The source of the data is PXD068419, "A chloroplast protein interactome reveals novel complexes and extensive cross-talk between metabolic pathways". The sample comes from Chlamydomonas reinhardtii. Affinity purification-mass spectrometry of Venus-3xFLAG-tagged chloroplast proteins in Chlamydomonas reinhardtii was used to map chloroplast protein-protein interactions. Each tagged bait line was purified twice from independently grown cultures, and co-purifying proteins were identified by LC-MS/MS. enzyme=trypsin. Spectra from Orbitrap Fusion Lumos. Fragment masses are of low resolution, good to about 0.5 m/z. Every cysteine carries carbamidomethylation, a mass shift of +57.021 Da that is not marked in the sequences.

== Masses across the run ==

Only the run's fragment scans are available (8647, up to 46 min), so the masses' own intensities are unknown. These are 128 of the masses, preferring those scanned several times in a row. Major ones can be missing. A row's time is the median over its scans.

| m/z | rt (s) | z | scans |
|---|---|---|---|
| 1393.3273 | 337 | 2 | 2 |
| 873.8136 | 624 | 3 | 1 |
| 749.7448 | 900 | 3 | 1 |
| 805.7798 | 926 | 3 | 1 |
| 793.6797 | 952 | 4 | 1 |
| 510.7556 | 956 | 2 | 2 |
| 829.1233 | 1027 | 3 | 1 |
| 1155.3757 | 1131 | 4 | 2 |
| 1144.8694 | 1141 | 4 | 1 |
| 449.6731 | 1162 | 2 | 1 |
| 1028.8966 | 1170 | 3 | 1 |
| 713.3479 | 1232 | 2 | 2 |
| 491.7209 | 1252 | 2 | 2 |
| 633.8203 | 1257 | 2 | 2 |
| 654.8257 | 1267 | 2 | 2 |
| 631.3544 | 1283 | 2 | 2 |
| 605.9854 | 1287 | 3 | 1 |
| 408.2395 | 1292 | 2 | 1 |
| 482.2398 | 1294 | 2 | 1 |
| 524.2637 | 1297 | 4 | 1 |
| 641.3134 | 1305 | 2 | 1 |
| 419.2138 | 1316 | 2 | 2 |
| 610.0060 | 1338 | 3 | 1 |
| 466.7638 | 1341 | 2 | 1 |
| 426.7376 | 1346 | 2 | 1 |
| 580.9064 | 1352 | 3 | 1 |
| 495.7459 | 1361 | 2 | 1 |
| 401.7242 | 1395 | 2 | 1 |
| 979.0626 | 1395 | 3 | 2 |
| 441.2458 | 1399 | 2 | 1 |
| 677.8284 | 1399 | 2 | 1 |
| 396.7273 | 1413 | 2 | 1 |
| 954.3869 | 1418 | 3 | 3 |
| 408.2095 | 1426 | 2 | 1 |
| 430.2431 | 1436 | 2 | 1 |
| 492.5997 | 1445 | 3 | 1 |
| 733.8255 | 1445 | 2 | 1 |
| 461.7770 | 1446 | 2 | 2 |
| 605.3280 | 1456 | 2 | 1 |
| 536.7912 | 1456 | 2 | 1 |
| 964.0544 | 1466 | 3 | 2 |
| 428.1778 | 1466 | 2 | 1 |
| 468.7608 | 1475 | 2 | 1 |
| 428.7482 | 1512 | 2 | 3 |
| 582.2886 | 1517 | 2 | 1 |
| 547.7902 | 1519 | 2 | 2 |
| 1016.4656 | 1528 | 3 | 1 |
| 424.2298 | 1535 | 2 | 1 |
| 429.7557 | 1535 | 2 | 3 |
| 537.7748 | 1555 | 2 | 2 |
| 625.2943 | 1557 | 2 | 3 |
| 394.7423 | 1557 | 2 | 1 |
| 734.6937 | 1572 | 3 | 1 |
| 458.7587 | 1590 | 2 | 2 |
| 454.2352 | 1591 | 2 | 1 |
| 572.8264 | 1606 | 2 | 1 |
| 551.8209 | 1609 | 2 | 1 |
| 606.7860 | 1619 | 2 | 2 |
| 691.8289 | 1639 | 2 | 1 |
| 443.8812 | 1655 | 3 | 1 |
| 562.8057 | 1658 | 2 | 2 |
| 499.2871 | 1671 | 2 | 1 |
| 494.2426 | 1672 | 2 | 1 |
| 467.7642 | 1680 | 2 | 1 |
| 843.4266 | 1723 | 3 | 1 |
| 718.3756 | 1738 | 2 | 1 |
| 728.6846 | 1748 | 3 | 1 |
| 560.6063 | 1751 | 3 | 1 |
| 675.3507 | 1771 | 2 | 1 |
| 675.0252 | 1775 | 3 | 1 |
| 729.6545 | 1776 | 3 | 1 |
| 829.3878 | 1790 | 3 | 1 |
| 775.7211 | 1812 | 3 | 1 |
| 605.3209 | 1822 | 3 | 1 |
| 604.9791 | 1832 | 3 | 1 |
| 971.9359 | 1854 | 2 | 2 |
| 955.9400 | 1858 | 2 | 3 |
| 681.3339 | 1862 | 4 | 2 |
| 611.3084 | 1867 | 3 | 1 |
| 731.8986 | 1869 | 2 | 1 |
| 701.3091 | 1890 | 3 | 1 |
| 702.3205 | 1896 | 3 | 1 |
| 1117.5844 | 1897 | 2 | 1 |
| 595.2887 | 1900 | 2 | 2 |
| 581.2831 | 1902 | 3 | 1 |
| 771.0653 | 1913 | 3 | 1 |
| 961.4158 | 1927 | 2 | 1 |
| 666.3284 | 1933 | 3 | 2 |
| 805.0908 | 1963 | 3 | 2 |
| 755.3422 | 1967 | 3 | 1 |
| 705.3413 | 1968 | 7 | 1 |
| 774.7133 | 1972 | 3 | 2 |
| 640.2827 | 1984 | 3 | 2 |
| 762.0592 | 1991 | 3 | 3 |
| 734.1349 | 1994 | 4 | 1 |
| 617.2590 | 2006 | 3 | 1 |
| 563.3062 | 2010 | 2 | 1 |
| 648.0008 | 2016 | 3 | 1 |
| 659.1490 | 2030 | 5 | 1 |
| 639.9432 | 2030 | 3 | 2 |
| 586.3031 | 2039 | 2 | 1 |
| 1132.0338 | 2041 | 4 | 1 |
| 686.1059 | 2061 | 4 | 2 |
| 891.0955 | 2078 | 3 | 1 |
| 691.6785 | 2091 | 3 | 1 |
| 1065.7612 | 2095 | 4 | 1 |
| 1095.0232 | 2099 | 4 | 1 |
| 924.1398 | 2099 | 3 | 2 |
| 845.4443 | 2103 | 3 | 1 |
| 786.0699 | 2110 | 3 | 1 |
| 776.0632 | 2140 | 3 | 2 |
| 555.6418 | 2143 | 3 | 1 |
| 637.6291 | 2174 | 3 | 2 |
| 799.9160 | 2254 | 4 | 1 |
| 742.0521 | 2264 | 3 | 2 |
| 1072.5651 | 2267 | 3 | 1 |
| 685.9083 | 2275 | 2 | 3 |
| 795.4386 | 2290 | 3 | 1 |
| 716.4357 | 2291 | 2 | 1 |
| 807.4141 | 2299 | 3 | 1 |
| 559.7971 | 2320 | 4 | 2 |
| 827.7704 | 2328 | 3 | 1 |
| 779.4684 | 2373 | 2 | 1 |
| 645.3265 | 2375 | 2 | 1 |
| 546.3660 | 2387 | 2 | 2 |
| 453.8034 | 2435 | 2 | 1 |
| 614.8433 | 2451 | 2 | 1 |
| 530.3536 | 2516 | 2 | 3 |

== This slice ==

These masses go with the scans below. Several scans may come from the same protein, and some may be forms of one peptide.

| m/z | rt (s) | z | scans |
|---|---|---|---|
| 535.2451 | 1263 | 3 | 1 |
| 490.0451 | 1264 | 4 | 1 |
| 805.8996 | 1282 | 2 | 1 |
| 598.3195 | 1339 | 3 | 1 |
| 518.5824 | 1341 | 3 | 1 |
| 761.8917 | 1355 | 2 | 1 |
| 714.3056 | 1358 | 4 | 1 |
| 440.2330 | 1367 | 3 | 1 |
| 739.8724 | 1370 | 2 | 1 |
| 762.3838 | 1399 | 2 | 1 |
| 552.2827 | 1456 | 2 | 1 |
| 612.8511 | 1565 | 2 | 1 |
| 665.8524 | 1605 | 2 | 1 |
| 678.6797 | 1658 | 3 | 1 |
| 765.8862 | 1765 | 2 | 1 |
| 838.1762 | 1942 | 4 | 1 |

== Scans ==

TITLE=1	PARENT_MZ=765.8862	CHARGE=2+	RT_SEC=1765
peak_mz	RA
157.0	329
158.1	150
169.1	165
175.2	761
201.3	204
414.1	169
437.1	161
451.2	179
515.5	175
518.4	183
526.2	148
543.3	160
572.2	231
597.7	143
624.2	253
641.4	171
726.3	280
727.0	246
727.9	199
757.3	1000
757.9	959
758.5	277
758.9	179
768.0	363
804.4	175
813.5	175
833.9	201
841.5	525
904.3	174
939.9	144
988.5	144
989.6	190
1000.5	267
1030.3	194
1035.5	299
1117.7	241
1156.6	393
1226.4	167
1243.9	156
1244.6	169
Interpretation: RGAEELANWESLR
Confidence in the match: 99%
Not ruled out: none
Source protein: 38 kDa RNA-binding protein (RB38, Q6EMK7)
Peak annotations:
precursor-H2O 2+: 757.3
y1: 175.2
b8: 841.5
b10: 1156.6
y10 2+: 624.2
y9: 1117.7
a8: 813.5
y6: 804.4
b4: 414.1
b5: 543.3
b5-NH3: 526.2
y8: 988.5

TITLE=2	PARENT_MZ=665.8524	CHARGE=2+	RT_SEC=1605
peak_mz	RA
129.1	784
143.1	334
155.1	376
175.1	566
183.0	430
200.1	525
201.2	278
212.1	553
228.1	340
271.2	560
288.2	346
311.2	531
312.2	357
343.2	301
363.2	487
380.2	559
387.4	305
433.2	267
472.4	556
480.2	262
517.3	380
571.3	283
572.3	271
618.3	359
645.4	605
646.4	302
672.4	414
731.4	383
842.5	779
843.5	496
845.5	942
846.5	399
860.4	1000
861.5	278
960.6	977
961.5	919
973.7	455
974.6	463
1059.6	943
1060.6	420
Interpretation: AAQVDSLQ[Deamidated]TQIR
Confidence in the match: 90%
Not ruled out: none
Source protein: Pherophorin domain-containing protein (CHLRE_10g452250v5, A8I011)
Peak annotations:
y8: 961.5
y1: 175.1
b3: 271.2
y6 2+: 380.2
y9: 1060.6
y7: 846.5
y4: 517.3
y2: 288.2
b2: 143.1
y5: 646.4

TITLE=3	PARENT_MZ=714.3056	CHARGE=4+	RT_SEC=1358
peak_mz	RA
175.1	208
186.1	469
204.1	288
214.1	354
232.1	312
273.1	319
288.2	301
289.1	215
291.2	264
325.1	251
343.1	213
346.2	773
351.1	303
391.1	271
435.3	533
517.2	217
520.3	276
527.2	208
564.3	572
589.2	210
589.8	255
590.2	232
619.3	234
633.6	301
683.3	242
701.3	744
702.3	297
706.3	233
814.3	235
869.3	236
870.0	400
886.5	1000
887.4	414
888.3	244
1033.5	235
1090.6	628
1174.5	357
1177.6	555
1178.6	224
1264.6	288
Interpretation: SGSGQSSGFGQHGSGSGQSSGFGQHESGSGK
Confidence in the match: 90%
Not ruled out: none
Source protein: Filaggrin-2 (FLG2, Q5D862, Homo sapiens), a common contaminant
Peak annotations:
y9: 886.5
y7: 701.3
y11: 1090.6
y6: 564.3
y12: 1177.6
y5: 435.3
y2-H2O: 186.1
y9 isotope: 887.4
b13: 1174.5
b3-H2O: 214.1
b3: 232.1
y7 2+: 351.1
y7 isotope: 702.3
y2: 204.1
y13: 1264.6
y3: 291.2
y12 2+: 589.8
y7-H2O: 683.3
y10: 1033.5
y12 isotope: 1178.6
y10 2+: 517.2

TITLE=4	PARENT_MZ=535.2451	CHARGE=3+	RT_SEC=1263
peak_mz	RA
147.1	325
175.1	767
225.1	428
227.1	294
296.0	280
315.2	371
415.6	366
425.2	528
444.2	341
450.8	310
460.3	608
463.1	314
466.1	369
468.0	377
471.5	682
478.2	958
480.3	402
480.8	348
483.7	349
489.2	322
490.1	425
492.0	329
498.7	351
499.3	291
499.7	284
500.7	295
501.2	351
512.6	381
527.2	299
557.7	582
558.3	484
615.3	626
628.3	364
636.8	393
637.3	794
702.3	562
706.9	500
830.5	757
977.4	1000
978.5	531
Interpretation: SSRASHFQ[Deamidated]SHSSER
Confidence in the match: 20%
Not ruled out: SSR[Deamidated]ASHFQSHSSER (15%); none of these (65%)
Same sequence; the site is what is uncertain.
Source protein: Filaggrin-2 (FLG2, Q5D862, Homo sapiens), a common contaminant, if the peptide is right
Peak annotations (first sequence):
y4: 478.2
y11 2+: 637.3
y1 or b2: 175.1
y5: 615.3
y6: 702.3
y9 2+: 558.3
y8 2+: 490.1
a2: 147.1
b5: 489.2
y13-NH3 3+ or y13-H2O 3+: 500.7

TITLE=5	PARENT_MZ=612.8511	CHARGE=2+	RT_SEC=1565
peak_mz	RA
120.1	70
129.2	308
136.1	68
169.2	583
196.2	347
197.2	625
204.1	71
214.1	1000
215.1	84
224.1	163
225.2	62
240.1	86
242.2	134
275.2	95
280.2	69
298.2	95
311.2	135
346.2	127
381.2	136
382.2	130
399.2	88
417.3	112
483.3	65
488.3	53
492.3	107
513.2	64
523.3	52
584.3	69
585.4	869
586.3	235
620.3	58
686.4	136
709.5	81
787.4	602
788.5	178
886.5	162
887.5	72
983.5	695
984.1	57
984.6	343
Interpretation: QLLGEVAPAAGAK
Confidence in the match: 90%
Not ruled out: none
Source protein: Protein kinase domain-containing protein (CHLRE_03g164250v5, A0A2K3DWM0)
Peak annotations:
a2: 214.1
y7: 585.4
y11: 983.5
y1-H2O: 129.2
y7 isotope: 586.3
b2-H2O: 224.1
b2: 242.2
y4: 346.2
y5: 417.3
y11 2+: 492.3
y3: 275.2
y5-H2O: 399.2
y11-H2O 2+: 483.3
a5: 513.2
b5-H2O: 523.3

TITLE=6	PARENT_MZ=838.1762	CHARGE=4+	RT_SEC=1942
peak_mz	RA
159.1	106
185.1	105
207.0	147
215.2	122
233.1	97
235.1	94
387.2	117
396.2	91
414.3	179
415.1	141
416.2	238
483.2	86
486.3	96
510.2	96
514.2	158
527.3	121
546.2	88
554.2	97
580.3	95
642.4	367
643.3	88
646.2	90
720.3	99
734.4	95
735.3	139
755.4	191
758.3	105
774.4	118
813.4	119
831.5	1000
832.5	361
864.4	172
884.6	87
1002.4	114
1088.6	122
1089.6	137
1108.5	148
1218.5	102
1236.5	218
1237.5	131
Interpretation: AYGTDKVEDGAEPGPYVQIGTLGSIPSTQLASK
Confidence in the match: 90%
Not ruled out: none
Source protein: Uncharacterized protein (CHLRE_02g081250v5, A0A2K3E0L8)
Peak annotations:
y8: 831.5
y8 isotope: 832.5
y8 2+: 416.2
b12: 1236.5
b8: 864.4
a2: 207.0
b7: 735.3
b12 isotope: 1237.5
y11: 1088.6
y8-H2O: 813.4
b12-H2O: 1218.5
b11 2+: 554.2
y7: 734.4
b2: 235.1
y5: 546.2

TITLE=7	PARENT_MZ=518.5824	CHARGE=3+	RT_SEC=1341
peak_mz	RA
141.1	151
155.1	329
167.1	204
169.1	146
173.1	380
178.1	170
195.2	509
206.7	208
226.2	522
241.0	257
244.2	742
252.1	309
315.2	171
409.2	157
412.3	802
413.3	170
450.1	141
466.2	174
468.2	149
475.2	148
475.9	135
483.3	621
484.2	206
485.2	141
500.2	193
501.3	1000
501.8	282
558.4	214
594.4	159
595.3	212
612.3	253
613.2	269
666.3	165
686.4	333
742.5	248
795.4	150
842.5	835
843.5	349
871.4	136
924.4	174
Interpretation: EAPKEEEEEAPAPK
Confidence in the match: 90%
Not ruled out: none
Source protein: Uncharacterized protein (CHLRE_02g081250v5, A0A2K3E0L8)
Peak annotations:
y4: 412.3
y2: 244.2
y5: 483.3
y2-H2O: 226.2
a2: 173.1
y6: 612.3
y6-NH3: 595.3
y4 2+: 206.7
y5 isotope: 484.2
y9 2+: 500.2
b8-H2O: 924.4
y3: 315.2
y4 isotope: 413.3
b6-H2O: 666.3
y6-H2O: 594.4
b4-NH3: 409.2
b7-H2O: 795.4
y13 3+: 475.9

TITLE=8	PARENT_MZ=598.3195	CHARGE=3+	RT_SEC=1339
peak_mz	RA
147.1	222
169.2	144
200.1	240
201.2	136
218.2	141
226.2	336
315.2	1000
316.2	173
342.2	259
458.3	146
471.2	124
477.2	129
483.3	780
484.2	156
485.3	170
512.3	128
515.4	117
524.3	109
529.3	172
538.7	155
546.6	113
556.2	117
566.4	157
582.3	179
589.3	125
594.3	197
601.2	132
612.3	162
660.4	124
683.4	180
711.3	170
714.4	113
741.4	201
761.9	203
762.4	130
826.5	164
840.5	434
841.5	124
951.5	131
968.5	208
Interpretation: AAKAEEPKQVEEPAPAK
Confidence in the match: 99%
Not ruled out: none
Source protein: Uncharacterized protein (CHLRE_02g081250v5, A0A2K3E0L8)
Peak annotations:
y3: 315.2
y5: 483.3
y8: 840.5
b4: 342.2
y2-H2O: 200.1
y1: 147.1
y9: 968.5
y14 2+: 761.9
y7: 741.4
y6-H2O: 594.3
b6-H2O or b11-H2O 2+: 582.3
y6: 612.3
y5 isotope: 484.2
y2: 218.2
y9-NH3: 951.5
b9 2+: 477.2
b5: 471.2
y8 isotope: 841.5

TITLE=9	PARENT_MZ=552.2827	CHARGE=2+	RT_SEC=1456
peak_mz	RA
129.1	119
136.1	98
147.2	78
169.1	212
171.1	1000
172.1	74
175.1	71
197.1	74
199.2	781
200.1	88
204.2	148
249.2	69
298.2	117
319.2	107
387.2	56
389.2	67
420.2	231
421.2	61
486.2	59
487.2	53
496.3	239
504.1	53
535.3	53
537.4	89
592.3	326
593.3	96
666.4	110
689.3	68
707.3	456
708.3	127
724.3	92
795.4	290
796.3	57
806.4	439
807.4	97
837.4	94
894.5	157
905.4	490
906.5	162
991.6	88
Interpretation: VVVVDGDTDGK
Confidence in the match: 99%
Not ruled out: none
Source protein: Uncharacterized protein (CHLRE_02g081250v5, A0A2K3E0L8)
Peak annotations:
a2: 171.1
b2: 199.2
y9: 905.4
y7: 707.3
y8: 806.4
y6: 592.3
y4: 420.2
y9 isotope: 906.5
y2: 204.2
y7 isotope: 708.3
y1-H2O: 129.1
b3: 298.2
b7-H2O: 666.4
y3: 319.2
y8 isotope: 807.4
y6 isotope: 593.3
y1: 147.2
y7-H2O: 689.3
y4 isotope: 421.2
y5: 535.3

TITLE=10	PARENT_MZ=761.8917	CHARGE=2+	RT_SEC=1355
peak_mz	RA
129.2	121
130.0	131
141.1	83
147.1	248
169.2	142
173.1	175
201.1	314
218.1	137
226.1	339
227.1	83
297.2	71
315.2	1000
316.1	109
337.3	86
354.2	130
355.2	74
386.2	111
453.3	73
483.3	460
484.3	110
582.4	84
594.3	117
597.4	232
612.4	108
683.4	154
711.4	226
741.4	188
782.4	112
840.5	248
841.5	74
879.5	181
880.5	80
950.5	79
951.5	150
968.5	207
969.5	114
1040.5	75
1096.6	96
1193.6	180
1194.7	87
Compared with scan 8, the neutral mass is about 270.17 Da lighter. Shared peaks include that scan's y1, y2, y3, y5, y6, y7, y8 and y9. Moved by the same mass: that scan's b5 to 201.1 (b2 here).
Interpretation: AEEPKQVEEPAPAK
Confidence in the match: 99%
Not ruled out: none
Source protein: Uncharacterized protein (CHLRE_02g081250v5, A0A2K3E0L8)
Peak annotations:
y3: 315.2
y5: 483.3
b2: 201.1
y1: 147.1
y8: 840.5
y11 2+: 597.4
y9: 968.5
y7: 741.4
y11: 1193.6
a2: 173.1
b6: 683.4
y9-NH3: 951.5
y2: 218.1
y1-NH3: 130.0
y1-H2O: 129.2
y6-H2O: 594.3
y9 isotope: 969.5
b7: 782.4
y4: 386.2
y5 isotope: 484.3
y6: 612.4
y10: 1096.6
y11 isotope: 1194.7
y9-H2O: 950.5
b9: 1040.5
y8 isotope: 841.5
y3-H2O: 297.2

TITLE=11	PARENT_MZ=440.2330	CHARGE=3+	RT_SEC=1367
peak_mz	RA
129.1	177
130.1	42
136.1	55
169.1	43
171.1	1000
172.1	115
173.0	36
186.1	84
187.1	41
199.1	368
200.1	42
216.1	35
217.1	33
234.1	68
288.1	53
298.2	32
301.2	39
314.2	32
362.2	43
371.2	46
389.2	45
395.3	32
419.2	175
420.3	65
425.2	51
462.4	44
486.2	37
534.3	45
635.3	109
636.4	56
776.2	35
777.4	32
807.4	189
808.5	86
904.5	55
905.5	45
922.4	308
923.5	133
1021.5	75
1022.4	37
Relative to scan 9, the neutral mass is about 215.13 Da heavier. Recurring here: scan 9's b2 and b3. Moved by the same mass: that scan's y1 to 362.2 (y3 here), y2 to 419.2 (y4 here), y3 to 534.3 (y5 here), y4 to 635.3 (y6 here), y6 to 807.4 (y8 here).
Interpretation: VVVVDGDTDGKSK
Confidence in the match: 99%
Not ruled out: none
Source protein: Uncharacterized protein (CHLRE_02g081250v5, A0A2K3E0L8)
Peak annotations:
a2: 171.1
b2: 199.1
y9: 922.4
y8: 807.4
y1-H2O: 129.1
y4: 419.2
y9 isotope: 923.5
y6: 635.3
y8 isotope: 808.5
y10: 1021.5
y2: 234.1
y4 isotope: 420.3
y6 isotope: 636.4
y5: 534.3
y3: 362.2
y10 isotope: 1022.4
y2-H2O: 216.1
b3: 298.2
y8-H2O 2+: 395.3

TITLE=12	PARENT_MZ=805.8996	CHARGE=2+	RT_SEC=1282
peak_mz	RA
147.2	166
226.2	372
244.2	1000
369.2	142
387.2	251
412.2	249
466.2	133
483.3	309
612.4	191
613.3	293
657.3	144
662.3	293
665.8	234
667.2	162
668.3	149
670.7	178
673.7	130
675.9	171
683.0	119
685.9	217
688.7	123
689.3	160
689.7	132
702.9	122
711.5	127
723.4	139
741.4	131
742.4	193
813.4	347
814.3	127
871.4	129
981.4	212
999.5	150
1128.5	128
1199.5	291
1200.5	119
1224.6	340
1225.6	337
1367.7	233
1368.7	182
Interpretation: KEEPKEEEEAPAPK
Confidence in the match: 99%
Not ruled out: none
Source protein: Uncharacterized protein (CHLRE_02g081250v5, A0A2K3E0L8)
Peak annotations:
y2: 244.2
y2-H2O: 226.2
y11: 1224.6
y5: 483.3
b10: 1199.5
b3: 387.2
y4: 412.2
b12: 1367.7
b8-H2O or y9-H2O: 981.4
y6 or b5: 612.4
b12 isotope: 1368.7
y1: 147.2
y9 or b8: 999.5
b3-H2O: 369.2
b6-H2O or y7-H2O: 723.4
b4-H2O: 466.2
b6 or y7: 741.4
b9: 1128.5
b10 isotope: 1200.5

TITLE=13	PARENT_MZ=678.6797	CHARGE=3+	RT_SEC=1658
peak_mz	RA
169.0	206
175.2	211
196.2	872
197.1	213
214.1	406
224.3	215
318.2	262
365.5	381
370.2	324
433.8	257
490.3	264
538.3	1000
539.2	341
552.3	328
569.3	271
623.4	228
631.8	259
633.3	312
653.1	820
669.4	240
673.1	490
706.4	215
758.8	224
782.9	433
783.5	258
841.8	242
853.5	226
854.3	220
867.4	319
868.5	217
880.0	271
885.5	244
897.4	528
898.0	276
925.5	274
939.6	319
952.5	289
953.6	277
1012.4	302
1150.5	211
Interpretation: QIIDSRGNPTVEADVYTR
Confidence in the match: 99%
Not ruled out: none
Source protein: phosphopyruvate hydratase (CHLRE_12g513200v5, A8JH98)
Peak annotations:
y4: 538.3
y5: 653.1
y16 2+: 897.4
precursor-H2O 3+: 673.1
y14 2+: 782.9
a2: 214.1
y4 isotope: 539.2
b8-NH3: 867.4
y11 2+: 633.3
y8: 952.5
b16 2+: 880.0
y7: 853.5
b8-NH3 isotope: 868.5
y6-H2O: 706.4
y1: 175.2
y10: 1150.5

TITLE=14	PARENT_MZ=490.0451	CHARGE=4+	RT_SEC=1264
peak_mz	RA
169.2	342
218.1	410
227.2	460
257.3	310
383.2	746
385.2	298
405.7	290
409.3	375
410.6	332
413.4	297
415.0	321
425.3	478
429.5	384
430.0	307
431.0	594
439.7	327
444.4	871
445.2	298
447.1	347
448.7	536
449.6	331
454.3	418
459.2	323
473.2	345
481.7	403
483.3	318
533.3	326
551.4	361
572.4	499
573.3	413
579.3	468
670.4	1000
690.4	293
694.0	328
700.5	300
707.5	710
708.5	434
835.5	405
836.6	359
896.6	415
Interpretation: RPEPVKKPEPVKKPEAK
Confidence in the match: 99%
Not ruled out: none
Source protein: Uncharacterized protein (CHLRE_02g081250v5, A0A2K3E0L8)
Peak annotations:
y4: 444.4
b3: 383.2
b6: 707.5
y8 2+: 448.7
y5: 572.4
b5: 579.3
y8: 896.6
y2: 218.1
b7: 835.5
y6: 700.5
y4 isotope: 445.2
b6-NH3 or y12 2+: 690.4

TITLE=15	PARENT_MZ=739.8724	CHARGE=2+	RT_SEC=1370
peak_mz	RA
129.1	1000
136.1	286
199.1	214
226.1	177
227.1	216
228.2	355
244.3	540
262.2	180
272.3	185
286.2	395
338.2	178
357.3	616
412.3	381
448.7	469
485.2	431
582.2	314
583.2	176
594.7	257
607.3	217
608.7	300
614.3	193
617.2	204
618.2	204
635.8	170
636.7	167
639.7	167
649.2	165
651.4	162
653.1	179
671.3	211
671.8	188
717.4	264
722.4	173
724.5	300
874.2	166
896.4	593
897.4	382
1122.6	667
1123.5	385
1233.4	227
Interpretation: VKEPEPEEEPAPK
Confidence in the match: 90%
Not ruled out: none
Source protein: Uncharacterized protein (CHLRE_02g081250v5, A0A2K3E0L8)
Peak annotations:
y1-H2O: 129.1
y10: 1122.6
b3: 357.3
y8: 896.4
y2: 244.3
y8 2+: 448.7
y10 isotope: 1123.5
y8 isotope: 897.4
y4: 412.3
b2: 228.2

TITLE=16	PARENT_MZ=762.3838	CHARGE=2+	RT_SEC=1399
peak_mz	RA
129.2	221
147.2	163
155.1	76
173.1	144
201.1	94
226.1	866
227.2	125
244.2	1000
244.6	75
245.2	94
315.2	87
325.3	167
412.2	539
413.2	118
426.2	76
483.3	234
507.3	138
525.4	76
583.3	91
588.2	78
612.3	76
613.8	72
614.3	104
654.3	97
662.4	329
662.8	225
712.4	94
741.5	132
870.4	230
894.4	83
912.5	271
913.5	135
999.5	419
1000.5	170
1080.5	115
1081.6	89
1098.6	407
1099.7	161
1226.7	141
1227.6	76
Interpretation: EAPKVEEEEAPAPK
Confidence in the match: 99%
Not ruled out: none
Source protein: Uncharacterized protein (CHLRE_02g081250v5, A0A2K3E0L8)
Peak annotations:
y2: 244.2
y2-H2O: 226.1
y4: 412.2
y9: 999.5
y10: 1098.6
y12 2+: 662.4
b8: 912.5
y5: 483.3
y8: 870.4
y1-H2O: 129.2
y9 isotope: 1000.5
y1: 147.2
y10 isotope: 1099.7
a2: 173.1
y11: 1226.7
b5-H2O: 507.3
b8 isotope: 913.5
y7: 741.5
y4 isotope: 413.2
y10-H2O: 1080.5
b6: 654.3
b2: 201.1
y3: 315.2
b8-H2O: 894.4
b4: 426.2
y6: 612.3
y11 isotope: 1227.6
b5: 525.4
y11 2+: 613.8

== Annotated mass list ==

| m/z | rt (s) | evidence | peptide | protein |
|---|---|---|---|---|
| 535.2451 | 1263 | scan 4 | SSRASHFQ[Deamidated]SHSSER (only a guess) | FLG2 of Homo sapiens, a contaminant, if the peptide is right |
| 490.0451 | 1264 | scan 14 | RPEPVKKPEPVKKPEAK | Uncharacterized protein (A0A2K3E0L8) |
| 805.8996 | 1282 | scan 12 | KEEPKEEEEAPAPK | Uncharacterized protein (A0A2K3E0L8) |
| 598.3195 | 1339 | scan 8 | AAKAEEPKQVEEPAPAK | Uncharacterized protein (A0A2K3E0L8) |
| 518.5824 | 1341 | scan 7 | EAPKEEEEEAPAPK | Uncharacterized protein (A0A2K3E0L8) |
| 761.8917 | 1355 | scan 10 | AEEPKQVEEPAPAK | Uncharacterized protein (A0A2K3E0L8) |
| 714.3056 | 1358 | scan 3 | SGSGQSSGFGQHGSGSGQSSGFGQHESGSGK | FLG2 of Homo sapiens, a contaminant |
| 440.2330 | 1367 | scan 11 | VVVVDGDTDGKSK | Uncharacterized protein (A0A2K3E0L8) |
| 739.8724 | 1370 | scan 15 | VKEPEPEEEPAPK | Uncharacterized protein (A0A2K3E0L8) |
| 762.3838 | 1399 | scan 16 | EAPKVEEEEAPAPK | Uncharacterized protein (A0A2K3E0L8) |
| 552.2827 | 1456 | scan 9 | VVVVDGDTDGK | Uncharacterized protein (A0A2K3E0L8) |
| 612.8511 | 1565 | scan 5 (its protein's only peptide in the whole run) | QLLGEVAPAAGAK | Protein kinase domain-containing protein (A0A2K3DWM0) (rests on one peptide) |
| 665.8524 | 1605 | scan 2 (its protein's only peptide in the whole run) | AAQVDSLQ[Deamidated]TQIR | Pherophorin domain-containing protein (A8I011) (rests on one peptide) |
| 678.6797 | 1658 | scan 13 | QIIDSRGNPTVEADVYTR | phosphopyruvate hydratase (A8JH98) |
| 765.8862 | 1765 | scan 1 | RGAEELANWESLR | RB38 |
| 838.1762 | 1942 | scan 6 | AYGTDKVEDGAEPGPYVQIGTLGSIPSTQLASK | Uncharacterized protein (A0A2K3E0L8) |

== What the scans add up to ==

- Scans 6, 7, 8, 9, 10, 11, 12, 14, 15 and 16: 10 peptides of Uncharacterized protein (CHLRE_02g081250v5, A0A2K3E0L8). These scans cover residues 162-174, 250-282, 399-415, 463-476, 554-567, 583-596, 611-623 and 679-695 of its 763 residues.